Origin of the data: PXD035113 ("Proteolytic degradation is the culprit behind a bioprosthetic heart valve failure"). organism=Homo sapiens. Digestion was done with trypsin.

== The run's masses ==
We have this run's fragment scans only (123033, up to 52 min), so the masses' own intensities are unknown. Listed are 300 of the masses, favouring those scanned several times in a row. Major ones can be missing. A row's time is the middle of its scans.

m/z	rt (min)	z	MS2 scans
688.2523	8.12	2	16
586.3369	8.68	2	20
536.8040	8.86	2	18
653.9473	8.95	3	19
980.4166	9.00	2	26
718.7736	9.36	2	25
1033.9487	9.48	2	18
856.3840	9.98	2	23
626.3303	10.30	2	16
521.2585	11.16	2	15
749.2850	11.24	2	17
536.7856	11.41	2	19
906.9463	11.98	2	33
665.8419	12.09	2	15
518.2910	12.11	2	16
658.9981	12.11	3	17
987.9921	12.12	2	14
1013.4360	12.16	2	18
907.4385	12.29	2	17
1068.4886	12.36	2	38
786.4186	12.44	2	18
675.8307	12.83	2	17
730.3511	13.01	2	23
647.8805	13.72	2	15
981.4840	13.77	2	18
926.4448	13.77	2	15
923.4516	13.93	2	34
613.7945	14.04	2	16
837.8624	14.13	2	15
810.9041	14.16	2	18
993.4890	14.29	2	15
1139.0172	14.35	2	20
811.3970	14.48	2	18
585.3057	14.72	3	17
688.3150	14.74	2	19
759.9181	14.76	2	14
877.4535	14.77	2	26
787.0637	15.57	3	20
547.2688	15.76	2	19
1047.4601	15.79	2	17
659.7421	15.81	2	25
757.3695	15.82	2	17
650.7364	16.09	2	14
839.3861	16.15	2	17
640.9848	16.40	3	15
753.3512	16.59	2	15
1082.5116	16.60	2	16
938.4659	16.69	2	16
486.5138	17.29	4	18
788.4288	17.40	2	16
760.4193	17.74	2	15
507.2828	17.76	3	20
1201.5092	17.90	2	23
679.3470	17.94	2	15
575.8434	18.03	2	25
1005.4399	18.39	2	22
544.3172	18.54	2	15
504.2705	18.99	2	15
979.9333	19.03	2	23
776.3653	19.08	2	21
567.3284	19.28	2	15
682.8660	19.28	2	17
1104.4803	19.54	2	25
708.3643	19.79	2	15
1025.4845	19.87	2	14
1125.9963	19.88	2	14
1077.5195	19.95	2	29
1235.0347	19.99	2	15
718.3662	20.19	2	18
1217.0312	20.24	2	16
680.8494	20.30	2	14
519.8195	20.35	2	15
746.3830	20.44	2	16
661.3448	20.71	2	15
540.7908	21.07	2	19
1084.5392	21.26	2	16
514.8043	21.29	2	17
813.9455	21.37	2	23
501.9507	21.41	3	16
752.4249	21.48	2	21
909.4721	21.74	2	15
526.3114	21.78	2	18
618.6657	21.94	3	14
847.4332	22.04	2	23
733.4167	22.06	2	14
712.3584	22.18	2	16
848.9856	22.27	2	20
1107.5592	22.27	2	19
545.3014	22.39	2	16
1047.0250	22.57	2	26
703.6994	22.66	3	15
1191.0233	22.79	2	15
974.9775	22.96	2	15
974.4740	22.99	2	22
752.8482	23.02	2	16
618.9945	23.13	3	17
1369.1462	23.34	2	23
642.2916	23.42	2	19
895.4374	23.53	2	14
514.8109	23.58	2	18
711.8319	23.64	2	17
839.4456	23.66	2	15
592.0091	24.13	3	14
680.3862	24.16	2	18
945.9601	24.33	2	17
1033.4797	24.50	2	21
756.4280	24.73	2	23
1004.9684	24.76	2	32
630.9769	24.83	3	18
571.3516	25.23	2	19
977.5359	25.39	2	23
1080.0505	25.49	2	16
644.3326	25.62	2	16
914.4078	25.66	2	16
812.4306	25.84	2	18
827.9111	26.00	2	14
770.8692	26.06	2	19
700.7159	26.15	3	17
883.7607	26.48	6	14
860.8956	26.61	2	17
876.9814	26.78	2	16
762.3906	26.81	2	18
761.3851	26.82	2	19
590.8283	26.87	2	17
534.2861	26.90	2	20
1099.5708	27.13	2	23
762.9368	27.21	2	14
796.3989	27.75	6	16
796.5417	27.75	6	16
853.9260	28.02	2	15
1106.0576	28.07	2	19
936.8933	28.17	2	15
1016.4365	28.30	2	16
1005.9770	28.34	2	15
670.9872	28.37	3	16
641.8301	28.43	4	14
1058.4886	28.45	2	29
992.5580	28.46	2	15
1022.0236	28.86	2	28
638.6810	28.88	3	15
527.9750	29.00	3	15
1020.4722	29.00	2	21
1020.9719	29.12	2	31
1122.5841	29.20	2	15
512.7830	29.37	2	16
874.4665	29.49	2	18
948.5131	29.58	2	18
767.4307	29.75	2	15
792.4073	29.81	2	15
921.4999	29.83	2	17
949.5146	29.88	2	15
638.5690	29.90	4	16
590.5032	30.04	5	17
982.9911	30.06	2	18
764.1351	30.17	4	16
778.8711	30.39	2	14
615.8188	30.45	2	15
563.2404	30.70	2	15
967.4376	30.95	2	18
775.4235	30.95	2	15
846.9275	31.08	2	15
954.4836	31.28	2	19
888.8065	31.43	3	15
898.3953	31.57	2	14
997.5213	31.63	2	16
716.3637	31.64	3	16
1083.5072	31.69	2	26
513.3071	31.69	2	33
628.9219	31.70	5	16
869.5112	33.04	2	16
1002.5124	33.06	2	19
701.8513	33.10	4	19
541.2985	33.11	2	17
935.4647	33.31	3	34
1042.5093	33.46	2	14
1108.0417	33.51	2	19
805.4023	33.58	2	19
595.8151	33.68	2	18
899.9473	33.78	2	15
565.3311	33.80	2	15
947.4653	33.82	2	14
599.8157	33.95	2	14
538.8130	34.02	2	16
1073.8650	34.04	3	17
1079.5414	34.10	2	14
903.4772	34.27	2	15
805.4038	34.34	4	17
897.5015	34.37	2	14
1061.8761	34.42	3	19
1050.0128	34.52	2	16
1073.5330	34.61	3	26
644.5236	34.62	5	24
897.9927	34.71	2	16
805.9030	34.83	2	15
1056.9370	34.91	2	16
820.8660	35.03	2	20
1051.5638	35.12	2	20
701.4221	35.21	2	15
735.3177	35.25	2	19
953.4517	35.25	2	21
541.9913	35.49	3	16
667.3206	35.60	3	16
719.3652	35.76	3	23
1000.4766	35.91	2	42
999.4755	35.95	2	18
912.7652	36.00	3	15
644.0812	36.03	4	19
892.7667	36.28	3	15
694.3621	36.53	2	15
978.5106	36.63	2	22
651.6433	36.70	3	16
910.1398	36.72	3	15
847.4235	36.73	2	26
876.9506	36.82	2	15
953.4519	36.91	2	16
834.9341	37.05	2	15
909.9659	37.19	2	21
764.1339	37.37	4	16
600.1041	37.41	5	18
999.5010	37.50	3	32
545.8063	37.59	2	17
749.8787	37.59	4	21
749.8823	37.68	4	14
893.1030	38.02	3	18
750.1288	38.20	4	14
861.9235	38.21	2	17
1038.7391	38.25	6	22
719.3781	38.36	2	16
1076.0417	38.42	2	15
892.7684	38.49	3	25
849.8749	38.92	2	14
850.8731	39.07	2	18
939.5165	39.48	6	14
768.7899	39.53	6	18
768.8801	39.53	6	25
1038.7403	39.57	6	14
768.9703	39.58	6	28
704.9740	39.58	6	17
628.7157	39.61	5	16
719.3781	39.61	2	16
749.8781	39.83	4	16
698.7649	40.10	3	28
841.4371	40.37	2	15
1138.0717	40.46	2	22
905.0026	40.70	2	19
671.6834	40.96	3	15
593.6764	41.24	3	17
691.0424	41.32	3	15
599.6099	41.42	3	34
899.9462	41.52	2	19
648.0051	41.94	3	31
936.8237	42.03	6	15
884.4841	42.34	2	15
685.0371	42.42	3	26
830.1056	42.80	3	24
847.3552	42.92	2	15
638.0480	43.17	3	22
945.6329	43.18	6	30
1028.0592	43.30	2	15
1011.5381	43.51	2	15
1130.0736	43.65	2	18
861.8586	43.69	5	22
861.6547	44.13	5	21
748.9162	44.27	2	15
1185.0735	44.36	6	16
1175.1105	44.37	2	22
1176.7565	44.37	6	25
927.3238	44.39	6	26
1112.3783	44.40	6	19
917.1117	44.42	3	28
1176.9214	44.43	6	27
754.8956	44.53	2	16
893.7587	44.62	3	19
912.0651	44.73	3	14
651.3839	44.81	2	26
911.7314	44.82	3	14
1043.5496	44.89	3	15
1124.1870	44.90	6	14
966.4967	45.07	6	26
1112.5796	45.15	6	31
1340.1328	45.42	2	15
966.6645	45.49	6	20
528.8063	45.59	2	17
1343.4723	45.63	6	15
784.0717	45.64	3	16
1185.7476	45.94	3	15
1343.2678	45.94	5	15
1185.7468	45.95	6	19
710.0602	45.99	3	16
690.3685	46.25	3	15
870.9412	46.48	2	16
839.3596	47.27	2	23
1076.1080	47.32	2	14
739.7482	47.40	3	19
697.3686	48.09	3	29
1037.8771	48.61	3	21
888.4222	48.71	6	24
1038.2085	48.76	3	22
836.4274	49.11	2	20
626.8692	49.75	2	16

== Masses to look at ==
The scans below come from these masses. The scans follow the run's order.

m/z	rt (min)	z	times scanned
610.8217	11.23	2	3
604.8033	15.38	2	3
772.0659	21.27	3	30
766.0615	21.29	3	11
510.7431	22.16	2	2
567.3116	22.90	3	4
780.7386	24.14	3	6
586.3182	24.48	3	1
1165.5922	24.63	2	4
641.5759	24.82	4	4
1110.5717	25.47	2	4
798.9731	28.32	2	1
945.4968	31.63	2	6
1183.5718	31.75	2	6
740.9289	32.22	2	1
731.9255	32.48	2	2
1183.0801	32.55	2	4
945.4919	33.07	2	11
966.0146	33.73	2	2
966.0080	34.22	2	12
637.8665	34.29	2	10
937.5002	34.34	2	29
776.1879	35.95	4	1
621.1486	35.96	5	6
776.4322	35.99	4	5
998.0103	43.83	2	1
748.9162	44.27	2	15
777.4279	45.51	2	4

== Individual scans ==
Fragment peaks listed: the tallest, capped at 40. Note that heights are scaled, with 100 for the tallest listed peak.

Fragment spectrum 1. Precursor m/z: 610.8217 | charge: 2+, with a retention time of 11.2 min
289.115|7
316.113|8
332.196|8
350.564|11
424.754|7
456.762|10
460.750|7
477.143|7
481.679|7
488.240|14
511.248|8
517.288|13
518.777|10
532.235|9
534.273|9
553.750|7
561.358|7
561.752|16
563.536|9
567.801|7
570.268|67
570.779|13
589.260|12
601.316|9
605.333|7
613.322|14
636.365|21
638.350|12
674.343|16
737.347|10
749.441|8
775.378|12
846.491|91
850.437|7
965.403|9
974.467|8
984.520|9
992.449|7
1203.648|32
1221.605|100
Peptide matches:
  STGEPLGHVPAR - 0.90
Identified fragments:
289.115|7 = ?
316.113|8 = ?
332.196|8 = ?
350.564|11 = ?
424.754|7 = ?
456.762|10 = ?
460.750|7 = ?
477.143|7 = ?
481.679|7 = ?
488.240|14 = b10^2
511.248|8 = ?
517.288|13 = ?
518.777|10 = ?
532.235|9 = ?
534.273|9 = ?
553.750|7 = ?
561.358|7 = ?
561.752|16 = ?
563.536|9 = ?
567.801|7 = ?
570.268|67 = ?
570.779|13 = ?
589.260|12 = ?
601.316|9 = ?
605.333|7 = ?
613.322|14 = ?
636.365|21 = y6
638.350|12 = ?
674.343|16 = ?
737.347|10 = ?
749.441|8 = y7
775.378|12 = ?
846.491|91 = y8
850.437|7 = ?
965.403|9 = ?
974.467|8 = ?
984.520|9 = ?
992.449|7 = ?
1203.648|32 = ?
1221.605|100 = ?

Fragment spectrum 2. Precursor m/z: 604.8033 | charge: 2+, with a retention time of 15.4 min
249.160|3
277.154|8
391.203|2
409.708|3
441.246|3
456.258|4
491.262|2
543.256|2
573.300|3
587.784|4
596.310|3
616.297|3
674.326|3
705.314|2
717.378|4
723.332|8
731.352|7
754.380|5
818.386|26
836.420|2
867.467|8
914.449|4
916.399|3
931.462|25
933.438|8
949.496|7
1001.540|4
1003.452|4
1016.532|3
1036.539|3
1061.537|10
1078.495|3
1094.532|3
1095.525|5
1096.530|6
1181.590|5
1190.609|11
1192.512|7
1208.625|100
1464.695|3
Peptide matches:
  FKD(-h2o)LGEENFK - 0.35
  anything else - 0.65
Identified fragments:
249.160|3 = ?
277.154|8 = y2-17
391.203|2 = y3-17
409.708|3 = y7-18^2
441.246|3 = ?
456.258|4 = ?
491.262|2 = ?
543.256|2 = ?
573.300|3 = ?
587.784|4 = ?
596.310|3 = ?
616.297|3 = ?
674.326|3 = ?
705.314|2 = y6-18
717.378|4 = ?
723.332|8 = y6
731.352|7 = ?
754.380|5 = ?
818.386|26 = ?
836.420|2 = y7
867.467|8 = ?
914.449|4 = ?
916.399|3 = y8-17
931.462|25 = ?
933.438|8 = y8
949.496|7 = ?
1001.540|4 = ?
1003.452|4 = ?
1016.532|3 = ?
1036.539|3 = ?
1061.537|10 = y9
1078.495|3 = ?
1094.532|3 = ?
1095.525|5 = ?
1096.530|6 = ?
1181.590|5 = ?
1190.609|11 = ?
1192.512|7 = ?
1208.625|100 = ?
1464.695|3 = ?

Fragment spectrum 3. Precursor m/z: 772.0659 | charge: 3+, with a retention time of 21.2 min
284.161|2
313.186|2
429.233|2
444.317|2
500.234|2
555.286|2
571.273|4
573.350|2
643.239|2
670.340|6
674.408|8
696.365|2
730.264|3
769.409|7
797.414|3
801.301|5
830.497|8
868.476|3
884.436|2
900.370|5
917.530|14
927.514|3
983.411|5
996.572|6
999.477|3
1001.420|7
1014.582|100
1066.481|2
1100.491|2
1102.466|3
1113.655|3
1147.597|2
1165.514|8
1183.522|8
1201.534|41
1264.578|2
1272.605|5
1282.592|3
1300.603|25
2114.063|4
Peptide matches:
  VTTVASHTSDSDVPSGVTEVVVK - 0.99
Identified fragments:
284.161|2 = b3-18
313.186|2 = ?
429.233|2 = VTEV internal
444.317|2 = y4
500.234|2 = b10^2
555.286|2 = ?
571.273|4 = PSGVTE internal
573.350|2 = ?
643.239|2 = ?
670.340|6 = ?
674.408|8 = y6
696.365|2 = b7
730.264|3 = ?
769.409|7 = ?
797.414|3 = b8
801.301|5 = ?
830.497|8 = y8
868.476|3 = ?
884.436|2 = b9
900.370|5 = ?
917.530|14 = y9
927.514|3 = ?
983.411|5 = ?
996.572|6 = y10-18
999.477|3 = b10
1001.420|7 = ?
1014.582|100 = y10
1066.481|2 = ?
1100.491|2 = ?
1102.466|3 = ?
1113.655|3 = y11
1147.597|2 = ?
1165.514|8 = ?
1183.522|8 = b12-18
1201.534|41 = b12
1264.578|2 = ?
1272.605|5 = a13
1282.592|3 = b13-18
1300.603|25 = b13
2114.063|4 = y21

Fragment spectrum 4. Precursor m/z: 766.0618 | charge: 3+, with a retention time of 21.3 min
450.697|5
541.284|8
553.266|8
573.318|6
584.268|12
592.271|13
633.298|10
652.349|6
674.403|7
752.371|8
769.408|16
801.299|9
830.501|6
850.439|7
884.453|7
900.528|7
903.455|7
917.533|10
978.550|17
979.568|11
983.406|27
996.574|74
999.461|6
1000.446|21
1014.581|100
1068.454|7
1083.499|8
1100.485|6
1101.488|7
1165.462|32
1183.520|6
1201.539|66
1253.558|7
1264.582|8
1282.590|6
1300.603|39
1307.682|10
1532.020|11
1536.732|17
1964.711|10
Peptide matches:
  VTTVASHTSDS(-h2o)DVPSGVTEVVVK - 0.15
  VTTVASHTSDSD(-h2o)VPSGVTEVVVK - 0.10
  anything else - 0.75
Same sequence; the site is what is uncertain.
Identified fragments, taking the likeliest candidate:
450.697|5 = ?
541.284|8 = ?
553.266|8 = ?
573.318|6 = ?
584.268|12 = ?
592.271|13 = b12^2
633.298|10 = ?
652.349|6 = ?
674.403|7 = y6
752.371|8 = ?
769.408|16 = ?
801.299|9 = ?
830.501|6 = y8
850.439|7 = ?
884.453|7 = b9
900.528|7 = ?
903.455|7 = ?
917.533|10 = y9
978.550|17 = ?
979.568|11 = ?
983.406|27 = ?
996.574|74 = y10-18
999.461|6 = b10
1000.446|21 = ?
1014.581|100 = y10
1068.454|7 = ?
1083.499|8 = ?
1100.485|6 = ?
1101.488|7 = ?
1165.462|32 = ?
1183.520|6 = b12
1201.539|66 = ?
1253.558|7 = ?
1264.582|8 = b13-18
1282.590|6 = b13
1300.603|39 = ?
1307.682|10 = ?
1532.020|11 = ?
1536.732|17 = ?
1964.711|10 = ?

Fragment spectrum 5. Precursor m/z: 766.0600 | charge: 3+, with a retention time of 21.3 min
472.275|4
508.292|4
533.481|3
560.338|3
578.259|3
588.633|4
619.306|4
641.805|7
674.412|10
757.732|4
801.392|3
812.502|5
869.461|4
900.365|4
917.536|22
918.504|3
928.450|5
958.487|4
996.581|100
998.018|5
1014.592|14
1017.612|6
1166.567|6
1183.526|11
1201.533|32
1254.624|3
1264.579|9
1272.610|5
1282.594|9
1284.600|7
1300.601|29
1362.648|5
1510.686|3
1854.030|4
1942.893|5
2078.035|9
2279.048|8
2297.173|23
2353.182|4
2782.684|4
Peptide matches: unknown

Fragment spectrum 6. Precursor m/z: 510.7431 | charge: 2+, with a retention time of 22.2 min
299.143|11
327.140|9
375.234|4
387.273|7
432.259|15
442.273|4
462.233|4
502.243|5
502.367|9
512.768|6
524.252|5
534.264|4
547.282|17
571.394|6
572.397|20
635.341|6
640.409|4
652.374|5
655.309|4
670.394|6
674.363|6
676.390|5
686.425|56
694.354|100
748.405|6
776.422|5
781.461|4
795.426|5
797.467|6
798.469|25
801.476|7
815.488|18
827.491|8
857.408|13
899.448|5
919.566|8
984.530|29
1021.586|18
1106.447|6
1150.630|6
Peptide matches:
  YYFDGISR - 0.99
Identified fragments:
299.143|11 = a2
327.140|9 = b2
375.234|4 = y3
387.273|7 = ?
432.259|15 = y4
442.273|4 = ?
462.233|4 = ?
502.243|5 = ?
502.367|9 = ?
512.768|6 = ?
524.252|5 = ?
534.264|4 = ?
547.282|17 = y5
571.394|6 = ?
572.397|20 = ?
635.341|6 = ?
640.409|4 = ?
652.374|5 = ?
655.309|4 = ?
670.394|6 = ?
674.363|6 = ?
676.390|5 = ?
686.425|56 = ?
694.354|100 = y6
748.405|6 = ?
776.422|5 = ?
781.461|4 = ?
795.426|5 = ?
797.467|6 = ?
798.469|25 = ?
801.476|7 = ?
815.488|18 = ?
827.491|8 = ?
857.408|13 = y7
899.448|5 = ?
919.566|8 = ?
984.530|29 = ?
1021.586|18 = ?
1106.447|6 = ?
1150.630|6 = ?

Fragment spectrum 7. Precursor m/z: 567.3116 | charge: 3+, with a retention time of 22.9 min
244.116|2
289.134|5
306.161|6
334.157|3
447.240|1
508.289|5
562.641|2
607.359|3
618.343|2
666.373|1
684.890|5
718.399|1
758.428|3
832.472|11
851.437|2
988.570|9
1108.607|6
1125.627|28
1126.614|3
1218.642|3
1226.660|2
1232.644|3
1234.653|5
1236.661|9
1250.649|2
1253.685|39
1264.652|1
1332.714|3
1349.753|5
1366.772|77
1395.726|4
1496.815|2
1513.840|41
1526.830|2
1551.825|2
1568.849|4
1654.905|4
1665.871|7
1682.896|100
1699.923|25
Peptide matches:
  WFLQHRPQVGYIR - 0.99
Identified fragments:
244.116|2 = ?
289.134|5 = ?
306.161|6 = a2
334.157|3 = b2
447.240|1 = b3
508.289|5 = y4
562.641|2 = ?
607.359|3 = y5
618.343|2 = ?
666.373|1 = ?
684.890|5 = ?
718.399|1 = ?
758.428|3 = ?
832.472|11 = y7
851.437|2 = b6-17
988.570|9 = y8
1108.607|6 = y9-17
1125.627|28 = y9
1126.614|3 = ?
1218.642|3 = ?
1226.660|2 = ?
1232.644|3 = b10-17
1234.653|5 = ?
1236.661|9 = y10-17
1250.649|2 = ?
1253.685|39 = y10
1264.652|1 = ?
1332.714|3 = ?
1349.753|5 = y11-17
1366.772|77 = y11
1395.726|4 = ?
1496.815|2 = y12-17
1513.840|41 = y12
1526.830|2 = ?
1551.825|2 = ?
1568.849|4 = ?
1654.905|4 = ?
1665.871|7 = ?
1682.896|100 = ?
1699.923|25 = precursor

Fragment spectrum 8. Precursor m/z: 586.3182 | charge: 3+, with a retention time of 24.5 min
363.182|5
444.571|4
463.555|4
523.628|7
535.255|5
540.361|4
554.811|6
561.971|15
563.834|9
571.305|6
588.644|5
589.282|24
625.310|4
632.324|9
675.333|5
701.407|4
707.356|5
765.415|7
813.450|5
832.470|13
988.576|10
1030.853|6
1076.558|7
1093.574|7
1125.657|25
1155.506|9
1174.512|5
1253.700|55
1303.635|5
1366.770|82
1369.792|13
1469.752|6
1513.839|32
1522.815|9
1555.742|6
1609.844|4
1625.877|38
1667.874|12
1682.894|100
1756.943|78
Relative to scan 7, the neutral mass is about 57.02 Da heavier. The peaks in common include scan 7's y7, y8, y10, y11 and y12.
Peptide matches:
  (cam)-WFLQHRPQVGYIR - 0.85
  anything else - 0.15
Identified fragments:
363.182|5 = a2
444.571|4 = ?
463.555|4 = ?
523.628|7 = ?
535.255|5 = ?
540.361|4 = ?
554.811|6 = y9-17^2
561.971|15 = ?
563.834|9 = ?
571.305|6 = ?
588.644|5 = ?
589.282|24 = ?
625.310|4 = ?
632.324|9 = b4
675.333|5 = ?
701.407|4 = ?
707.356|5 = ?
765.415|7 = ?
813.450|5 = ?
832.470|13 = y7
988.576|10 = y8
1030.853|6 = ?
1076.558|7 = ?
1093.574|7 = ?
1125.657|25 = ?
1155.506|9 = ?
1174.512|5 = ?
1253.700|55 = y10
1303.635|5 = ?
1366.770|82 = y11
1369.792|13 = ?
1469.752|6 = b11
1513.839|32 = y12
1522.815|9 = ?
1555.742|6 = ?
1609.844|4 = ?
1625.877|38 = ?
1667.874|12 = ?
1682.894|100 = ?
1756.943|78 = precursor

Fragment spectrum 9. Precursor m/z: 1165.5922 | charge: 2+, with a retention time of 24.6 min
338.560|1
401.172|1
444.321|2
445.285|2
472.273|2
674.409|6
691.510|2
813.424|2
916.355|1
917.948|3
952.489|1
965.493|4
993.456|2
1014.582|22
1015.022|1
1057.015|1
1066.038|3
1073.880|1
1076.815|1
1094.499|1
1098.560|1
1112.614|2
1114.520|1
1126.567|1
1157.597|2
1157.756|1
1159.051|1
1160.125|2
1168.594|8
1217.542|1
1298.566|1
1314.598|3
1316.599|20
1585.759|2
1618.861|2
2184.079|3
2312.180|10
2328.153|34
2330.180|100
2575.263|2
Peptide matches:
  VTTVASH(ox)TSDSDVPSGVTEVVVK - 0.35
  anything else - 0.65
Identified fragments:
338.560|1 = ?
401.172|1 = ?
444.321|2 = y4
445.285|2 = ?
472.273|2 = b5
674.409|6 = y6
691.510|2 = ?
813.424|2 = b8
916.355|1 = ?
917.948|3 = ?
952.489|1 = ?
965.493|4 = ?
993.456|2 = b20^2
1014.582|22 = y10
1015.022|1 = y20^2
1057.015|1 = y21-17^2
1066.038|3 = ?
1073.880|1 = ?
1076.815|1 = ?
1094.499|1 = ?
1098.560|1 = ?
1112.614|2 = ?
1114.520|1 = ?
1126.567|1 = ?
1157.597|2 = ?
1157.756|1 = ?
1159.051|1 = ?
1160.125|2 = ?
1168.594|8 = ?
1217.542|1 = b12
1298.566|1 = b13-18
1314.598|3 = ?
1316.599|20 = b13
1585.759|2 = ?
1618.861|2 = ?
2184.079|3 = b22
2312.180|10 = ?
2328.153|34 = ?
2330.180|100 = precursor
2575.263|2 = ?

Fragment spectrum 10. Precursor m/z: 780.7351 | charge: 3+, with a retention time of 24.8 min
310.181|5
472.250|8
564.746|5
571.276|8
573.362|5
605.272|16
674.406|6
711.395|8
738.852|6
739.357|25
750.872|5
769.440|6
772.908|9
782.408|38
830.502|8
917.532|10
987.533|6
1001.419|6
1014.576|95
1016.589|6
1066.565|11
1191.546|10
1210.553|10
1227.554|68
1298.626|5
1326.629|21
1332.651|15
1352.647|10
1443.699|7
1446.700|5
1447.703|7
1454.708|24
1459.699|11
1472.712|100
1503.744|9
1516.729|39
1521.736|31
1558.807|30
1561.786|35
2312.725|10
Peptide matches:
  (+26)-VTTVASHTSDSDVPSGVTEVVVK - 0.30
  anything else - 0.70
Identified fragments:
310.181|5 = b3-18
472.250|8 = ?
564.746|5 = ?
571.276|8 = PSGVTE internal
573.362|5 = y5
605.272|16 = b12-18^2
674.406|6 = y6
711.395|8 = ?
738.852|6 = ?
739.357|25 = ?
750.872|5 = y15-17^2
769.440|6 = ?
772.908|9 = ?
782.408|38 = ?
830.502|8 = y8
917.532|10 = y9
987.533|6 = ?
1001.419|6 = ?
1014.576|95 = y10
1016.589|6 = ?
1066.565|11 = ?
1191.546|10 = ?
1210.553|10 = ?
1227.554|68 = b12
1298.626|5 = a13
1326.629|21 = b13
1332.651|15 = ?
1352.647|10 = ?
1443.699|7 = ?
1446.700|5 = ?
1447.703|7 = ?
1454.708|24 = ?
1459.699|11 = ?
1472.712|100 = ?
1503.744|9 = ?
1516.729|39 = ?
1521.736|31 = ?
1558.807|30 = ?
1561.786|35 = ?
2312.725|10 = ?

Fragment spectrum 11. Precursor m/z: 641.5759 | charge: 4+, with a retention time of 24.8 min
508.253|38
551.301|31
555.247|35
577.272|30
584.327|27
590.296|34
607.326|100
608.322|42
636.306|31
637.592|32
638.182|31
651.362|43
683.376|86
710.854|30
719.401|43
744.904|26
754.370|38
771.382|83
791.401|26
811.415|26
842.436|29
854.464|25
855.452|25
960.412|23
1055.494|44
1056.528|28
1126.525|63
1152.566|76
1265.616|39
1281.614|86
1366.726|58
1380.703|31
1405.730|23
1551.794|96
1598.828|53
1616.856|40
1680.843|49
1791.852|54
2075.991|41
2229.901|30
Peptide matches:
  (pyro)-QKPDGVFQEDAPVIHQEM(ox)IGGLR - 0.60
  anything else - 0.40
Identified fragments:
508.253|38 = IHQE internal
551.301|31 = ?
555.247|35 = b10-18^2
577.272|30 = ?
584.327|27 = ?
590.296|34 = b6-18
607.326|100 = ?
608.322|42 = ?
636.306|31 = ?
637.592|32 = ?
638.182|31 = ?
651.362|43 = ?
683.376|86 = y12^2
710.854|30 = ?
719.401|43 = ?
744.904|26 = ?
754.370|38 = b14^2
771.382|83 = ?
791.401|26 = y7
811.415|26 = ?
842.436|29 = ?
854.464|25 = ?
855.452|25 = ?
960.412|23 = ?
1055.494|44 = ?
1056.528|28 = y9
1126.525|63 = ?
1152.566|76 = y10-17
1265.616|39 = ?
1281.614|86 = ?
1366.726|58 = ?
1380.703|31 = ?
1405.730|23 = ?
1551.794|96 = y14
1598.828|53 = ?
1616.856|40 = ?
1680.843|49 = y15
1791.852|54 = y16-17
2075.991|41 = ?
2229.901|30 = ?

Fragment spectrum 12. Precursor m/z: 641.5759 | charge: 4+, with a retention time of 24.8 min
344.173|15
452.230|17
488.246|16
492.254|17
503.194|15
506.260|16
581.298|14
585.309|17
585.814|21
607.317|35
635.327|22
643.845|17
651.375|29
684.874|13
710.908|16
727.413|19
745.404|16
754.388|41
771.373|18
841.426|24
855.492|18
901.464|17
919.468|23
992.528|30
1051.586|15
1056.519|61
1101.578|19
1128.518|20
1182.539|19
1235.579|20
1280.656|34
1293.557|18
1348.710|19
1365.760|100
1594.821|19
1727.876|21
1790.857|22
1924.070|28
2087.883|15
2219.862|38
Peptide matches:
  (pyro)-QKPDGVFQEDAPVIHQEM(ox)IGGLR - 0.60
  anything else - 0.40
Identified fragments:
344.173|15 = ?
452.230|17 = ?
488.246|16 = ?
492.254|17 = ?
503.194|15 = ?
506.260|16 = ?
581.298|14 = ?
585.309|17 = y10^2
585.814|21 = y10^2 isotope
607.317|35 = ?
635.327|22 = ?
643.845|17 = ?
651.375|29 = ?
684.874|13 = ?
710.908|16 = ?
727.413|19 = y7-64
745.404|16 = ?
754.388|41 = b14^2
771.373|18 = ?
841.426|24 = ?
855.492|18 = ?
901.464|17 = y8-18
919.468|23 = y8
992.528|30 = y9-64
1051.586|15 = ?
1056.519|61 = y9
1101.578|19 = ?
1128.518|20 = ?
1182.539|19 = ?
1235.579|20 = ?
1280.656|34 = ?
1293.557|18 = ?
1348.710|19 = y12-17
1365.760|100 = ?
1594.821|19 = ?
1727.876|21 = ?
1790.857|22 = y16-18
1924.070|28 = ?
2087.883|15 = ?
2219.862|38 = ?

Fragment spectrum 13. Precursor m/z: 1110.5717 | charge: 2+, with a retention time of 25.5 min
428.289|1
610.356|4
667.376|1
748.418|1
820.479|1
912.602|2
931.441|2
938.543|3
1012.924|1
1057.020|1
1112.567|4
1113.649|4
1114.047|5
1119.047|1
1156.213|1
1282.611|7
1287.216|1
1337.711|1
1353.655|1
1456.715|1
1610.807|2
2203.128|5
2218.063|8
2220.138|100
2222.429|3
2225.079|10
Peptide matches:
  VGPVSAVGVTAPEEESPDAPLAK - 0.60
  anything else - 0.40
Identified fragments:
428.289|1 = y4
610.356|4 = b7
667.376|1 = b8
748.418|1 = ?
820.479|1 = ?
912.602|2 = ?
931.441|2 = ?
938.543|3 = b11
1012.924|1 = ?
1057.020|1 = ?
1112.567|4 = ?
1113.649|4 = ?
1114.047|5 = ?
1119.047|1 = ?
1156.213|1 = ?
1282.611|7 = y12
1287.216|1 = ?
1337.711|1 = ?
1353.655|1 = y13
1456.715|1 = ?
1610.807|2 = y16
2203.128|5 = ?
2218.063|8 = ?
2220.138|100 = precursor
2222.429|3 = ?
2225.079|10 = ?

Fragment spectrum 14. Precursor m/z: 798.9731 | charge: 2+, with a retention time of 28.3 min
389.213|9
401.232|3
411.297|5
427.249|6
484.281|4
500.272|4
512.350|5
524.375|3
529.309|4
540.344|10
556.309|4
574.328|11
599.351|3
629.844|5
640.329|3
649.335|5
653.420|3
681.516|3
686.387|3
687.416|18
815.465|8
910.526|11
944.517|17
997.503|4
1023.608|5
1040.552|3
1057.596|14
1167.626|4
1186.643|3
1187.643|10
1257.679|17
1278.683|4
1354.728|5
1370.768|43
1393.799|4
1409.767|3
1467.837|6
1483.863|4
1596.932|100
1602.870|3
Peptide matches:
  ILLAELEQLK(cam)GQGK - 0.75
  anything else - 0.25
Identified fragments:
389.213|9 = y4
401.232|3 = ?
411.297|5 = b4
427.249|6 = ?
484.281|4 = ?
500.272|4 = ?
512.350|5 = ?
524.375|3 = ?
529.309|4 = y9^2
540.344|10 = b5
556.309|4 = EQLK(cam) internal
574.328|11 = y5
599.351|3 = ?
629.844|5 = ?
640.329|3 = ?
649.335|5 = ?
653.420|3 = b6
681.516|3 = ?
686.387|3 = ?
687.416|18 = y6
815.465|8 = y7
910.526|11 = b8
944.517|17 = y8
997.503|4 = ?
1023.608|5 = b9
1040.552|3 = ?
1057.596|14 = y9
1167.626|4 = ?
1186.643|3 = y10
1187.643|10 = ?
1257.679|17 = y11
1278.683|4 = ?
1354.728|5 = ?
1370.768|43 = y12
1393.799|4 = b12
1409.767|3 = ?
1467.837|6 = ?
1483.863|4 = y13
1596.932|100 = precursor
1602.870|3 = ?

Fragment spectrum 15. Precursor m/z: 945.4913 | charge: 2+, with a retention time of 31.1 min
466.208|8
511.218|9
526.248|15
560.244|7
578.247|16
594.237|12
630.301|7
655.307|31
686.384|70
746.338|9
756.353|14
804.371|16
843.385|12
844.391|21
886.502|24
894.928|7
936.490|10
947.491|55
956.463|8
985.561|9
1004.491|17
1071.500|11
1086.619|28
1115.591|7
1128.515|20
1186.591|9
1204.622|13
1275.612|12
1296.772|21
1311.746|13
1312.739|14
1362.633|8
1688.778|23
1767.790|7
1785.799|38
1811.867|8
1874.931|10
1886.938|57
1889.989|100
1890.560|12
Peptide matches:
  LFDSDP(ox)ITVTVPVEVSR - 0.40
  anything else - 0.60
Identified fragments:
466.208|8 = ?
511.218|9 = ?
526.248|15 = ?
560.244|7 = b5-18
578.247|16 = b5
594.237|12 = ?
630.301|7 = ?
655.307|31 = ?
686.384|70 = y6
746.338|9 = ?
756.353|14 = ?
804.371|16 = b7
843.385|12 = ?
844.391|21 = ?
886.502|24 = y8
894.928|7 = ?
936.490|10 = precursor-18^2
947.491|55 = ?
956.463|8 = ?
985.561|9 = y9
1004.491|17 = b9
1071.500|11 = ?
1086.619|28 = y10
1115.591|7 = ?
1128.515|20 = ?
1186.591|9 = b11-18
1204.622|13 = b11
1275.612|12 = ?
1296.772|21 = ?
1311.746|13 = ?
1312.739|14 = y12
1362.633|8 = ?
1688.778|23 = ?
1767.790|7 = ?
1785.799|38 = ?
1811.867|8 = ?
1874.931|10 = ?
1886.938|57 = ?
1889.989|100 = precursor
1890.560|12 = ?

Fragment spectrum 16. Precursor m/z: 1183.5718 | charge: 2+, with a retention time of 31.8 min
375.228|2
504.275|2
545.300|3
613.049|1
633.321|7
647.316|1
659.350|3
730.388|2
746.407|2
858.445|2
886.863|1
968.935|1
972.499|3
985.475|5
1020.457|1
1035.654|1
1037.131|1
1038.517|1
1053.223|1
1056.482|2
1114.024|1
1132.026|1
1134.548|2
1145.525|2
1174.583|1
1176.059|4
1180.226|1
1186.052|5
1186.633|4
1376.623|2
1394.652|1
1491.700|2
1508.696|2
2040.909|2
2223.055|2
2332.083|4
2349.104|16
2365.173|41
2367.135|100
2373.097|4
Peptide matches:
  AALAAFNAQNN(deam)GSNFQLEEISR - 0.50
  AALAAFNAQNNGSNFQ(deam)LEEISR - 0.30
  AALAAFNAQNNGSN(deam)FQLEEISR - 0.10
Same sequence; the site is what is uncertain.
Identified fragments, taking the likeliest candidate:
375.228|2 = y3
504.275|2 = y4
545.300|3 = b6
613.049|1 = ?
633.321|7 = y5
647.316|1 = ?
659.350|3 = b7
730.388|2 = b8
746.407|2 = y6
858.445|2 = b9
886.863|1 = ?
968.935|1 = ?
972.499|3 = b10
985.475|5 = ?
1020.457|1 = y18^2
1035.654|1 = ?
1037.131|1 = ?
1038.517|1 = ?
1053.223|1 = ?
1056.482|2 = ?
1114.024|1 = ?
1132.026|1 = ?
1134.548|2 = ?
1145.525|2 = ?
1174.583|1 = precursor-18^2
1176.059|4 = ?
1180.226|1 = ?
1186.052|5 = ?
1186.633|4 = ?
1376.623|2 = y12-18
1394.652|1 = y12
1491.700|2 = ?
1508.696|2 = y13
2040.909|2 = ?
2223.055|2 = ?
2332.083|4 = ?
2349.104|16 = ?
2365.173|41 = ?
2367.135|100 = ?
2373.097|4 = ?

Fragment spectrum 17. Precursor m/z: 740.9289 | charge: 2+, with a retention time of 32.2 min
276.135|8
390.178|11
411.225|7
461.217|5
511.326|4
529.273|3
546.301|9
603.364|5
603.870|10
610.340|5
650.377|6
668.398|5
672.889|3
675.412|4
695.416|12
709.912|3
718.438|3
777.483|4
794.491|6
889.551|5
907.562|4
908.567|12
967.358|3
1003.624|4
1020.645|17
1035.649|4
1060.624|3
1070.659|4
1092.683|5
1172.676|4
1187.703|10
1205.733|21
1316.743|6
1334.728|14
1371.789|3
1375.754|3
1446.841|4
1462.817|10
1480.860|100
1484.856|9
Peptide matches:
  FQNALLVRYTKK - 0.90
Identified fragments:
276.135|8 = b2
390.178|11 = b3
411.225|7 = ?
461.217|5 = b4
511.326|4 = ?
529.273|3 = ?
546.301|9 = ?
603.364|5 = y10^2
603.870|10 = ?
610.340|5 = ?
650.377|6 = ?
668.398|5 = ?
672.889|3 = ?
675.412|4 = ?
695.416|12 = y5
709.912|3 = ?
718.438|3 = ?
777.483|4 = ?
794.491|6 = y6
889.551|5 = y7-18
907.562|4 = y7
908.567|12 = ?
967.358|3 = ?
1003.624|4 = y8-17
1020.645|17 = y8
1035.649|4 = ?
1060.624|3 = ?
1070.659|4 = ?
1092.683|5 = ?
1172.676|4 = ?
1187.703|10 = y10-18
1205.733|21 = y10
1316.743|6 = b11-18
1334.728|14 = ?
1371.789|3 = ?
1375.754|3 = ?
1446.841|4 = ?
1462.817|10 = ?
1480.860|100 = precursor
1484.856|9 = ?

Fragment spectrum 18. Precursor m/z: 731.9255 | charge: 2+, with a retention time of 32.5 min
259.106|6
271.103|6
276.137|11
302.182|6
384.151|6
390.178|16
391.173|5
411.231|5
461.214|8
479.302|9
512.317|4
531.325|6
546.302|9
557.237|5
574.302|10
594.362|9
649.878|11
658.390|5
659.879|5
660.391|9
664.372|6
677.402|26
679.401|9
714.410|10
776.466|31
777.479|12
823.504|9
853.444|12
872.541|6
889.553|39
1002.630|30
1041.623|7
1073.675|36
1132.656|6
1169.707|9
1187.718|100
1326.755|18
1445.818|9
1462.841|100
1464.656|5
Against scan 17, this peptide measures about 18.01 Da lighter. Shared peaks include scan 17's b2, b3 and b4. Moved by the same mass: scan 17's y5 to 677.402, y6 to 776.466, y7 to 889.553, y8 to 1002.630, y10 to 1187.718.
Peptide matches:
  FQNALLVRYT(-h2o)KK - 0.75
  anything else - 0.25
Identified fragments:
259.106|6 = b2-17
271.103|6 = ?
276.137|11 = b2
302.182|6 = ?
384.151|6 = ?
390.178|16 = b3
391.173|5 = ?
411.231|5 = ?
461.214|8 = b4
479.302|9 = ?
512.317|4 = ?
531.325|6 = ?
546.302|9 = a5
557.237|5 = ?
574.302|10 = b5
594.362|9 = y10^2
649.878|11 = b11-18^2
658.390|5 = y11^2
659.879|5 = ?
660.391|9 = y5-17
664.372|6 = ?
677.402|26 = y5
679.401|9 = ?
714.410|10 = ?
776.466|31 = y6
777.479|12 = ?
823.504|9 = ?
853.444|12 = ?
872.541|6 = y7-17
889.553|39 = y7
1002.630|30 = y8
1041.623|7 = ?
1073.675|36 = y9
1132.656|6 = ?
1169.707|9 = y10-18
1187.718|100 = y10
1326.755|18 = ?
1445.818|9 = ?
1462.841|100 = precursor
1464.656|5 = ?

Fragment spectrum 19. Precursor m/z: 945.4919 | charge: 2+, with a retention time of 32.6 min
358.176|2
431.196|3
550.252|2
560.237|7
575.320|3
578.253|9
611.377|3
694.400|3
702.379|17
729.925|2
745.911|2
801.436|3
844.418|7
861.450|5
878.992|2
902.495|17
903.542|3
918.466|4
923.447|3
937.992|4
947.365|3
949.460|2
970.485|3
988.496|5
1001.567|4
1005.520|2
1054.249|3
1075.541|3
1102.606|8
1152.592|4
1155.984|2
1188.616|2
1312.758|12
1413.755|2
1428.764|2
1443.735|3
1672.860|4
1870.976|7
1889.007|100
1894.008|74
Peptide matches:
  LFDSDPITVTVP(ox)VEVSR - 0.35
  anything else - 0.65
Identified fragments:
358.176|2 = b3-18
431.196|3 = ?
550.252|2 = a5
560.237|7 = b5-18
575.320|3 = ?
578.253|9 = b5
611.377|3 = PITVTV internal
694.400|3 = ?
702.379|17 = y6
729.925|2 = ?
745.911|2 = ?
801.436|3 = y7
844.418|7 = ?
861.450|5 = ?
878.992|2 = ?
902.495|17 = y8
903.542|3 = ?
918.466|4 = ?
923.447|3 = ?
937.992|4 = ?
947.365|3 = ?
949.460|2 = ?
970.485|3 = b9-18
988.496|5 = b9
1001.567|4 = y9
1005.520|2 = ?
1054.249|3 = ?
1075.541|3 = ?
1102.606|8 = y10
1152.592|4 = ?
1155.984|2 = ?
1188.616|2 = b11
1312.758|12 = y12
1413.755|2 = ?
1428.764|2 = ?
1443.735|3 = ?
1672.860|4 = ?
1870.976|7 = ?
1889.007|100 = ?
1894.008|74 = ?

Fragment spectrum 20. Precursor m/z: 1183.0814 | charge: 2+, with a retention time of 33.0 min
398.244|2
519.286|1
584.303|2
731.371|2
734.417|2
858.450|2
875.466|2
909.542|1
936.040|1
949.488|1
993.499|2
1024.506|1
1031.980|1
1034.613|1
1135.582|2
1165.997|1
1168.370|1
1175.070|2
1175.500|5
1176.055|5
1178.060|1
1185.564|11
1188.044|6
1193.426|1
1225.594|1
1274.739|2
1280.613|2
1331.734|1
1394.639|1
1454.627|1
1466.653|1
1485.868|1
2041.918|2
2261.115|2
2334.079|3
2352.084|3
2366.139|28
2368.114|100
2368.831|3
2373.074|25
Peptide matches:
  AALAAFNAQNNGSNFQLEEISR - 0.60
  anything else - 0.40
Identified fragments:
398.244|2 = b5
519.286|1 = ?
584.303|2 = ?
731.371|2 = ?
734.417|2 = ?
858.450|2 = b9
875.466|2 = ?
909.542|1 = ?
936.040|1 = ?
949.488|1 = ?
993.499|2 = ?
1024.506|1 = ?
1031.980|1 = ?
1034.613|1 = ?
1135.582|2 = y9
1165.997|1 = ?
1168.370|1 = ?
1175.070|2 = ?
1175.500|5 = ?
1176.055|5 = ?
1178.060|1 = ?
1185.564|11 = ?
1188.044|6 = ?
1193.426|1 = ?
1225.594|1 = ?
1274.739|2 = ?
1280.613|2 = ?
1331.734|1 = ?
1394.639|1 = ?
1454.627|1 = ?
1466.653|1 = ?
1485.868|1 = ?
2041.918|2 = ?
2261.115|2 = ?
2334.079|3 = ?
2352.084|3 = ?
2366.139|28 = ?
2368.114|100 = ?
2368.831|3 = ?
2373.074|25 = ?

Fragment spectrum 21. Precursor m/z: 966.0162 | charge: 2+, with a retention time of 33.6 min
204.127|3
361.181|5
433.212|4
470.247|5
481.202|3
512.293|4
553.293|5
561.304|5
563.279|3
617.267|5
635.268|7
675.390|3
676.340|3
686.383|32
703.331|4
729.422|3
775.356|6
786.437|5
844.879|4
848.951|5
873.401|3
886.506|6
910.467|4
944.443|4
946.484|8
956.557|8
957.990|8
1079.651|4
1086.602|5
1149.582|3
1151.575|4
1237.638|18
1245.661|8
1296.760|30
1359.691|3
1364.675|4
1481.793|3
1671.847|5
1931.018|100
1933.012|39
Peptide matches:
  (cam)-LFDSDPITVTVPVEVSR - 0.40
  anything else - 0.60
Identified fragments:
204.127|3 = ?
361.181|5 = ?
433.212|4 = b3
470.247|5 = ?
481.202|3 = ?
512.293|4 = ?
553.293|5 = ?
561.304|5 = ?
563.279|3 = ?
617.267|5 = b5-18
635.268|7 = b5
675.390|3 = ?
676.340|3 = ?
686.383|32 = y6
703.331|4 = ?
729.422|3 = ?
775.356|6 = ?
786.437|5 = ?
844.879|4 = ?
848.951|5 = ?
873.401|3 = ?
886.506|6 = y8
910.467|4 = ?
944.443|4 = ?
946.484|8 = ?
956.557|8 = ?
957.990|8 = ?
1079.651|4 = ?
1086.602|5 = y10
1149.582|3 = ?
1151.575|4 = ?
1237.638|18 = ?
1245.661|8 = b11
1296.760|30 = y12
1359.691|3 = ?
1364.675|4 = ?
1481.793|3 = y14-17
1671.847|5 = ?
1931.018|100 = precursor
1933.012|39 = ?

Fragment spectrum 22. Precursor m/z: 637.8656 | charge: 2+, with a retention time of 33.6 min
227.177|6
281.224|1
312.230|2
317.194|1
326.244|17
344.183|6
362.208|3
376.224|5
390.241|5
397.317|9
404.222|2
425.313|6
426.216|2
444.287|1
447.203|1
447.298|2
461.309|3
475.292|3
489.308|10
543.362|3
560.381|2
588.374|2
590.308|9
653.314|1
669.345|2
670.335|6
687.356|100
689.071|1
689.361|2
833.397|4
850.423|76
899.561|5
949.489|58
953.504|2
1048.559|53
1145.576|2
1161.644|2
Peptide matches:
  LLVVYPWTQR - 0.99
Identified fragments:
227.177|6 = b2
281.224|1 = ?
312.230|2 = LVV internal
317.194|1 = ?
326.244|17 = b3
344.183|6 = y5^2
362.208|3 = VVY internal
376.224|5 = ?
390.241|5 = ?
397.317|9 = a4
404.222|2 = y3
425.313|6 = b4
426.216|2 = ?
444.287|1 = ?
447.203|1 = YPW internal
447.298|2 = ?
461.309|3 = ?
475.292|3 = LVVY internal
489.308|10 = ?
543.362|3 = ?
560.381|2 = a5
588.374|2 = b5
590.308|9 = y4
653.314|1 = ?
669.345|2 = y5-18
670.335|6 = y5-17
687.356|100 = y5
689.071|1 = ?
689.361|2 = ?
833.397|4 = y6-17
850.423|76 = y6
899.561|5 = ?
949.489|58 = y7
953.504|2 = ?
1048.559|53 = y8
1145.576|2 = ?
1161.644|2 = y9

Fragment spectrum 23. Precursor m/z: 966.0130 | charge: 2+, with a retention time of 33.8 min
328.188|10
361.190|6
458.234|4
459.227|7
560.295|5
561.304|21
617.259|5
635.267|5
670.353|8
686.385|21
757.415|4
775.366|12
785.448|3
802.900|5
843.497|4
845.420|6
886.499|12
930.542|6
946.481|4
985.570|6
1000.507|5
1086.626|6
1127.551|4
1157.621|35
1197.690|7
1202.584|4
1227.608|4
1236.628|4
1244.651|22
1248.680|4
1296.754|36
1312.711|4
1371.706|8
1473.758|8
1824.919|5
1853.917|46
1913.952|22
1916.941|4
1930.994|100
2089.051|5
Peptide matches:
  (cam)-LFDSDPITVTVPVEVSR - 0.35
  anything else - 0.65
Identified fragments:
328.188|10 = VEV internal
361.190|6 = ?
458.234|4 = ?
459.227|7 = ?
560.295|5 = ?
561.304|21 = ?
617.259|5 = b5-18
635.267|5 = b5
670.353|8 = ?
686.385|21 = y6
757.415|4 = ?
775.366|12 = ?
785.448|3 = y7
802.900|5 = ?
843.497|4 = ?
845.420|6 = ?
886.499|12 = y8
930.542|6 = ?
946.481|4 = ?
985.570|6 = y9
1000.507|5 = ?
1086.626|6 = y10
1127.551|4 = ?
1157.621|35 = ?
1197.690|7 = ?
1202.584|4 = ?
1227.608|4 = ?
1236.628|4 = ?
1244.651|22 = ?
1248.680|4 = ?
1296.754|36 = y12
1312.711|4 = ?
1371.706|8 = ?
1473.758|8 = ?
1824.919|5 = ?
1853.917|46 = ?
1913.952|22 = ?
1916.941|4 = ?
1930.994|100 = ?
2089.051|5 = ?

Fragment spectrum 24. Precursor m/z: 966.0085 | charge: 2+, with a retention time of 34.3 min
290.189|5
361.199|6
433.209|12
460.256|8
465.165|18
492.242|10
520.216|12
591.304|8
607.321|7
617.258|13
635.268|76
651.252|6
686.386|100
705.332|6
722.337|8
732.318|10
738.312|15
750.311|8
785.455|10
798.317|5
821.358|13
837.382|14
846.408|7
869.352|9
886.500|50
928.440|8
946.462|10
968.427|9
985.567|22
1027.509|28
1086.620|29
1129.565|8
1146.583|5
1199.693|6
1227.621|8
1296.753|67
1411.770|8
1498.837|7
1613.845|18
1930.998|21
Peptide matches:
  (cam)-LFDSDPITVTVPVEVSR - 0.65
  anything else - 0.35
Identified fragments:
290.189|5 = a2
361.199|6 = ?
433.209|12 = b3
460.256|8 = ?
465.165|18 = FDSD internal
492.242|10 = ?
520.216|12 = ?
591.304|8 = ?
607.321|7 = ?
617.258|13 = b5-18
635.268|76 = b5
651.252|6 = ?
686.386|100 = y6
705.332|6 = ?
722.337|8 = ?
732.318|10 = b6
738.312|15 = ?
750.311|8 = ?
785.455|10 = y7
798.317|5 = ?
821.358|13 = ?
837.382|14 = ?
846.408|7 = ?
869.352|9 = ?
886.500|50 = y8
928.440|8 = b8-18
946.462|10 = b8
968.427|9 = ?
985.567|22 = y9
1027.509|28 = b9-18
1086.620|29 = y10
1129.565|8 = ?
1146.583|5 = b10
1199.693|6 = y11
1227.621|8 = b11-18
1296.753|67 = y12
1411.770|8 = y13
1498.837|7 = y14
1613.845|18 = y15
1930.998|21 = ?

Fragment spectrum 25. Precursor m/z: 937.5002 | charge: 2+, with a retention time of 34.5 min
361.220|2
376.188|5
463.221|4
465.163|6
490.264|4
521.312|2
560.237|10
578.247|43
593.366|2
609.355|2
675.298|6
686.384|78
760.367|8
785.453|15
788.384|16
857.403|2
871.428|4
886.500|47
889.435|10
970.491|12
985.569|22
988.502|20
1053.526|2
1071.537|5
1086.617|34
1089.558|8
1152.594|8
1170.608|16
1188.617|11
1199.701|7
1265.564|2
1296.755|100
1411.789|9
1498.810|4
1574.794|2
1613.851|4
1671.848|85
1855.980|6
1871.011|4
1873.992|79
Peptide matches:
  LFDSDPITVTVPVEVSR - 0.99
Identified fragments:
361.220|2 = y3
376.188|5 = b3
463.221|4 = b4
465.163|6 = FDSD internal
490.264|4 = y4
521.312|2 = ?
560.237|10 = b5-18
578.247|43 = b5
593.366|2 = ?
609.355|2 = ?
675.298|6 = b6
686.384|78 = y6
760.367|8 = ?
785.453|15 = y7
788.384|16 = b7
857.403|2 = ?
871.428|4 = b8-18
886.500|47 = y8
889.435|10 = b8
970.491|12 = b9-18
985.569|22 = y9
988.502|20 = b9
1053.526|2 = ?
1071.537|5 = b10-18
1086.617|34 = y10
1089.558|8 = b10
1152.594|8 = ?
1170.608|16 = b11-18
1188.617|11 = b11
1199.701|7 = y11
1265.564|2 = ?
1296.755|100 = y12
1411.789|9 = y13
1498.810|4 = y14
1574.794|2 = ?
1613.851|4 = y15
1671.848|85 = ?
1855.980|6 = ?
1871.011|4 = ?
1873.992|79 = precursor

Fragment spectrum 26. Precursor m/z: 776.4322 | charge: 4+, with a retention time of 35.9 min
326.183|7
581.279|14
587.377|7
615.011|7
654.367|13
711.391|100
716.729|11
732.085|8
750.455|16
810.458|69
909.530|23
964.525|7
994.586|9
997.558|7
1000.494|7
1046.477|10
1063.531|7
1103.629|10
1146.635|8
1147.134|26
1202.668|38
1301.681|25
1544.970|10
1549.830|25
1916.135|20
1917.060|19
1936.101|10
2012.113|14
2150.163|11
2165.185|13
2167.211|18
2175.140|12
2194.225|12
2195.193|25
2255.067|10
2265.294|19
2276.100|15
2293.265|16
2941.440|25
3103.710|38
Peptide matches:
  QVRPIVGPFHAVLKLEMN(deam)YVVGGVVSHR - 0.75
  QVRPIVGPFHAVLKLEMNYVVGGVVSHR selected as M+1 - 0.10
  anything else - 0.15
Identified fragments, taking the likeliest candidate:
326.183|7 = ?
581.279|14 = ?
587.377|7 = ?
615.011|7 = ?
654.367|13 = y6
711.391|100 = y7
716.729|11 = ?
732.085|8 = ?
750.455|16 = b7
810.458|69 = y8
909.530|23 = y9
964.525|7 = ?
994.586|9 = b9
997.558|7 = ?
1000.494|7 = ?
1046.477|10 = ?
1063.531|7 = ?
1103.629|10 = ?
1146.635|8 = ?
1147.134|26 = b20^2
1202.668|38 = b11
1301.681|25 = ?
1544.970|10 = ?
1549.830|25 = ?
1916.135|20 = ?
1917.060|19 = ?
1936.101|10 = ?
2012.113|14 = ?
2150.163|11 = ?
2165.185|13 = ?
2167.211|18 = ?
2175.140|12 = ?
2194.225|12 = b19
2195.193|25 = ?
2255.067|10 = ?
2265.294|19 = ?
2276.100|15 = ?
2293.265|16 = b20
2941.440|25 = ?
3103.710|38 = ?

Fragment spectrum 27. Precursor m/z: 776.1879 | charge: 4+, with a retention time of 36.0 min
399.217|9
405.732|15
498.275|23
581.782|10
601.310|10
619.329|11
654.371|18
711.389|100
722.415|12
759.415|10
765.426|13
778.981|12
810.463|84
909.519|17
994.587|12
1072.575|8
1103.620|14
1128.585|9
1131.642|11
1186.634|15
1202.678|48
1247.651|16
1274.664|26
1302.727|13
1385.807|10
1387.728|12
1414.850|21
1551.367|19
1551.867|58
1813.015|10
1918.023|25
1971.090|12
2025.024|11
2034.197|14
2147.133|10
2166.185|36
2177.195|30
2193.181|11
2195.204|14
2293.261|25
Peptide matches:
  QVRPIVGPFHAVLKLEMNYVVGGVVSHR - 0.90
Identified fragments:
399.217|9 = y3
405.732|15 = y8^2
498.275|23 = y4
581.782|10 = ?
601.310|10 = ?
619.329|11 = ?
654.371|18 = y6
711.389|100 = y7
722.415|12 = ?
759.415|10 = ?
765.426|13 = ?
778.981|12 = ?
810.463|84 = y8
909.519|17 = y9
994.587|12 = b9
1072.575|8 = y10
1103.620|14 = ?
1128.585|9 = ?
1131.642|11 = b10
1186.634|15 = y11
1202.678|48 = b11
1247.651|16 = ?
1274.664|26 = ?
1302.727|13 = b24^2
1385.807|10 = ?
1387.728|12 = ?
1414.850|21 = b13
1551.367|19 = precursor^2
1551.867|58 = precursor^2 isotope
1813.015|10 = ?
1918.023|25 = ?
1971.090|12 = y18
2025.024|11 = ?
2034.197|14 = ?
2147.133|10 = ?
2166.185|36 = ?
2177.195|30 = ?
2193.181|11 = b19
2195.204|14 = ?
2293.261|25 = ?

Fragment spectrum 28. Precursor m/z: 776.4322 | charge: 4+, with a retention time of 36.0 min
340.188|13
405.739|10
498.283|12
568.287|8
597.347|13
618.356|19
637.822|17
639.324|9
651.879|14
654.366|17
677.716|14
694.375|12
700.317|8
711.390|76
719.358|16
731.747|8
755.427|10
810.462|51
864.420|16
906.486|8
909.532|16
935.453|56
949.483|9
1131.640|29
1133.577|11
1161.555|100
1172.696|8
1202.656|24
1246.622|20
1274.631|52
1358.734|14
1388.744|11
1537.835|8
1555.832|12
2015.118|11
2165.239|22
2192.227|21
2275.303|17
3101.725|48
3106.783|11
Peptide matches:
  QVRPIVGPFHAVLKLEMN(deam)YVVGGVVSHR - 0.45
  Q(deam)VRPIVGPFHAVLKLEMNYVVGGVVSHR - 0.15
  QVRPIVGPFHAVLKLEMNYVVGGVVSHR selected as M+1 - 0.10
  anything else - 0.30
Identified fragments, taking the likeliest candidate:
340.188|13 = ?
405.739|10 = y8^2
498.283|12 = y4
568.287|8 = ?
597.347|13 = y5
618.356|19 = ?
637.822|17 = ?
639.324|9 = ?
651.879|14 = ?
654.366|17 = y6
677.716|14 = b18^3
694.375|12 = y7-17
700.317|8 = ?
711.390|76 = y7
719.358|16 = ?
731.747|8 = ?
755.427|10 = ?
810.462|51 = y8
864.420|16 = ?
906.486|8 = ?
909.532|16 = y9
935.453|56 = ?
949.483|9 = ?
1131.640|29 = b10
1133.577|11 = ?
1161.555|100 = ?
1172.696|8 = ?
1202.656|24 = b11
1246.622|20 = ?
1274.631|52 = ?
1358.734|14 = ?
1388.744|11 = ?
1537.835|8 = ?
1555.832|12 = ?
2015.118|11 = ?
2165.239|22 = ?
2192.227|21 = ?
2275.303|17 = ?
3101.725|48 = ?
3106.783|11 = ?

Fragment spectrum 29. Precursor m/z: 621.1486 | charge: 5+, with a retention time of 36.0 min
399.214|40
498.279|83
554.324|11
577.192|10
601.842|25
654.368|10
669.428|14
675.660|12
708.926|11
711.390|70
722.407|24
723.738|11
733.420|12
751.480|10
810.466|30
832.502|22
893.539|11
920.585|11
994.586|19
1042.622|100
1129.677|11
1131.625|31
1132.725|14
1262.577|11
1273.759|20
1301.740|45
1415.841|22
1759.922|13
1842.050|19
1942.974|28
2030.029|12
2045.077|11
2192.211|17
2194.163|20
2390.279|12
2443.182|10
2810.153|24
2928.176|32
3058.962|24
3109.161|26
Same neutral mass as scan 27, in a different charge state and at about the same time. Recurring here: scan 27's b9, b10, y3, y4, y6, y7 and y8.
Peptide matches:
  QVRPIVGPFHAVLKLEMNYVVGGVVSHR - 0.90
Identified fragments:
399.214|40 = y3
498.279|83 = y4
554.324|11 = ?
577.192|10 = ?
601.842|25 = b11^2
654.368|10 = y6
669.428|14 = ?
675.660|12 = ?
708.926|11 = ?
711.390|70 = y7
722.407|24 = ?
723.738|11 = ?
733.420|12 = ?
751.480|10 = ?
810.466|30 = y8
832.502|22 = ?
893.539|11 = ?
920.585|11 = ?
994.586|19 = b9
1042.622|100 = ?
1129.677|11 = ?
1131.625|31 = b10
1132.725|14 = ?
1262.577|11 = ?
1273.759|20 = a12
1301.740|45 = b12
1415.841|22 = ?
1759.922|13 = ?
1842.050|19 = ?
1942.974|28 = ?
2030.029|12 = ?
2045.077|11 = ?
2192.211|17 = ?
2194.163|20 = ?
2390.279|12 = ?
2443.182|10 = ?
2810.153|24 = ?
2928.176|32 = ?
3058.962|24 = ?
3109.161|26 = ?

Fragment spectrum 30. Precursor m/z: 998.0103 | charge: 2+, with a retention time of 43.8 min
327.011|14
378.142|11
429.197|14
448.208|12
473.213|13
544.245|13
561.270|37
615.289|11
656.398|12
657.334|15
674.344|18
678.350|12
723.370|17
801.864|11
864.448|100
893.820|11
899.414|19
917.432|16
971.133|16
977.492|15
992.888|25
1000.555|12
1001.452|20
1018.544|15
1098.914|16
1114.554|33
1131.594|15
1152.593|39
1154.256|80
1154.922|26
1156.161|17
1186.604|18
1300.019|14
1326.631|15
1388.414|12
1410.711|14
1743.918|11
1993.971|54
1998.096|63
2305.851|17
Peptide matches:
  ADNFLLENTLPAQSTFTL - 0.60
  anything else - 0.40
Identified fragments:
327.011|14 = ?
378.142|11 = ?
429.197|14 = ?
448.208|12 = ?
473.213|13 = ?
544.245|13 = b5-17
561.270|37 = b5
615.289|11 = ?
656.398|12 = ?
657.334|15 = b6-17
674.344|18 = b6
678.350|12 = y6-18
723.370|17 = ?
801.864|11 = ?
864.448|100 = y8
893.820|11 = ?
899.414|19 = b8-18
917.432|16 = b8
971.133|16 = ?
977.492|15 = ?
992.888|25 = ?
1000.555|12 = ?
1001.452|20 = b9-17
1018.544|15 = ?
1098.914|16 = ?
1114.554|33 = b10-17
1131.594|15 = ?
1152.593|39 = ?
1154.256|80 = ?
1154.922|26 = ?
1156.161|17 = ?
1186.604|18 = ?
1300.019|14 = ?
1326.631|15 = ?
1388.414|12 = ?
1410.711|14 = b13-17
1743.918|11 = ?
1993.971|54 = ?
1998.096|63 = ?
2305.851|17 = ?

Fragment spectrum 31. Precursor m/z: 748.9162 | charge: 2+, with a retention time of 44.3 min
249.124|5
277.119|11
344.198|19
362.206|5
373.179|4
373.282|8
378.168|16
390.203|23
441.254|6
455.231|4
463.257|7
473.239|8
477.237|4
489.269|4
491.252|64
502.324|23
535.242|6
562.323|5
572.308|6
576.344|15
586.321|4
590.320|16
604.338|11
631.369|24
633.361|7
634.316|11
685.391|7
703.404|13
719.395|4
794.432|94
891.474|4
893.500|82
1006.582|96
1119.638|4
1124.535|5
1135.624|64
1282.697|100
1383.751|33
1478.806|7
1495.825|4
Peptide matches:
  ITFELVYEELLK - 0.99
Identified fragments:
249.124|5 = TF internal
277.119|11 = FE internal
344.198|19 = b3-18
362.206|5 = b3
373.179|4 = ?
373.282|8 = y3
378.168|16 = TFE internal
390.203|23 = FEL internal
441.254|6 = ?
455.231|4 = ?
463.257|7 = a4
473.239|8 = b4-18
477.237|4 = ?
489.269|4 = FELV internal
491.252|64 = b4
502.324|23 = y4
535.242|6 = YEEL internal
562.323|5 = ?
572.308|6 = ?
576.344|15 = a5
586.321|4 = b5-18
590.320|16 = ?
604.338|11 = b5
631.369|24 = y5
633.361|7 = ?
634.316|11 = ?
685.391|7 = b6-18
703.404|13 = b6
719.395|4 = ?
794.432|94 = y6
891.474|4 = ?
893.500|82 = y7
1006.582|96 = y8
1119.638|4 = ?
1124.535|5 = ?
1135.624|64 = y9
1282.697|100 = y10
1383.751|33 = y11
1478.806|7 = ?
1495.825|4 = ?

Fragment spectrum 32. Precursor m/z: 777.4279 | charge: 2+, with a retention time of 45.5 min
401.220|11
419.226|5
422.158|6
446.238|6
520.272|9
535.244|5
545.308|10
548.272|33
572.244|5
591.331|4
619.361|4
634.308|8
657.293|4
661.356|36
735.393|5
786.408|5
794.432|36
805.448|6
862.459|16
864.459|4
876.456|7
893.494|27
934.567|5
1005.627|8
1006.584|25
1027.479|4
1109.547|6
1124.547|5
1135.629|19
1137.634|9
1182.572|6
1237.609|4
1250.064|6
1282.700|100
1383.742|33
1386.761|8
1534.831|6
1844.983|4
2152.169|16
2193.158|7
Compared with scan 31, the neutral mass is about 57.02 Da heavier. Recurring here: that scan's y6, y7, y8, y9, y10 and y11. Shifted by that mass: that scan's b3 to 419.226, b4 to 548.272, b5 to 661.356.
Peptide matches:
  (cam)-ITFELVYEELLK - 0.90
Identified fragments:
401.220|11 = b3-18
419.226|5 = b3
422.158|6 = YEE internal
446.238|6 = ?
520.272|9 = ?
535.244|5 = YEEL internal
545.308|10 = ?
548.272|33 = b4
572.244|5 = ?
591.331|4 = ?
619.361|4 = ?
634.308|8 = ?
657.293|4 = ?
661.356|36 = b5
735.393|5 = ?
786.408|5 = ?
794.432|36 = y6
805.448|6 = ?
862.459|16 = ?
864.459|4 = ?
876.456|7 = ?
893.494|27 = y7
934.567|5 = ?
1005.627|8 = ?
1006.584|25 = y8
1027.479|4 = ?
1109.547|6 = ?
1124.547|5 = ?
1135.629|19 = y9
1137.634|9 = ?
1182.572|6 = ?
1237.609|4 = ?
1250.064|6 = ?
1282.700|100 = y10
1383.742|33 = y11
1386.761|8 = ?
1534.831|6 = ?
1844.983|4 = ?
2152.169|16 = ?
2193.158|7 = ?

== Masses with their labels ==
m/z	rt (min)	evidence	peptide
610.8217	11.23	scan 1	STGEPLGHVPAR
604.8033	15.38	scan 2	FKD(-h2o)LGEENFK (only a guess)
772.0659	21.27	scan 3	VTTVASHTSDSDVPSGVTEVVVK
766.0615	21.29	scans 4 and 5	VTTVASHTSDS(-h2o)DVPSGVTEVVVK (only a guess)
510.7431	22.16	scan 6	YYFDGISR
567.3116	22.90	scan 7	WFLQHRPQVGYIR
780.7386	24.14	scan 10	(+26)-VTTVASHTSDSDVPSGVTEVVVK (only a guess)
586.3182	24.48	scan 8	(cam)-WFLQHRPQVGYIR
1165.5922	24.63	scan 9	VTTVASH(ox)TSDSDVPSGVTEVVVK (only a guess)
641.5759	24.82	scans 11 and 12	(pyro)-QKPDGVFQEDAPVIHQEM(ox)IGGLR (uncertain)
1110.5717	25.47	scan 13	VGPVSAVGVTAPEEESPDAPLAK (uncertain)
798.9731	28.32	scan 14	ILLAELEQLK(cam)GQGK (uncertain)
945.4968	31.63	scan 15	LFDSDP(ox)ITVTVPVEVSR (only a guess)
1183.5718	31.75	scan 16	AALAAFNAQNN(deam)GSNFQLEEISR (site uncertain)
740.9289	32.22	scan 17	FQNALLVRYTKK
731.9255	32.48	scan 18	FQNALLVRYT(-h2o)KK (uncertain)
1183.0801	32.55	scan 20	AALAAFNAQNNGSNFQLEEISR (uncertain)
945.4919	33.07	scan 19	LFDSDPITVTVP(ox)VEVSR (only a guess)
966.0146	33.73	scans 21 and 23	(cam)-LFDSDPITVTVPVEVSR (only a guess)
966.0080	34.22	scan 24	(cam)-LFDSDPITVTVPVEVSR (uncertain)
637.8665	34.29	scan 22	LLVVYPWTQR
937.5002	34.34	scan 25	LFDSDPITVTVPVEVSR
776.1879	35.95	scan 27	QVRPIVGPFHAVLKLEMNYVVGGVVSHR
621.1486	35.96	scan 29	QVRPIVGPFHAVLKLEMNYVVGGVVSHR
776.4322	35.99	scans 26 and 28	QVRPIVGPFHAVLKLEMN(deam)YVVGGVVSHR (modification uncertain)
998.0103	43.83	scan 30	ADNFLLENTLPAQSTFTL (uncertain)
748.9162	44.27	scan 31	ITFELVYEELLK
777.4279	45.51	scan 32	(cam)-ITFELVYEELLK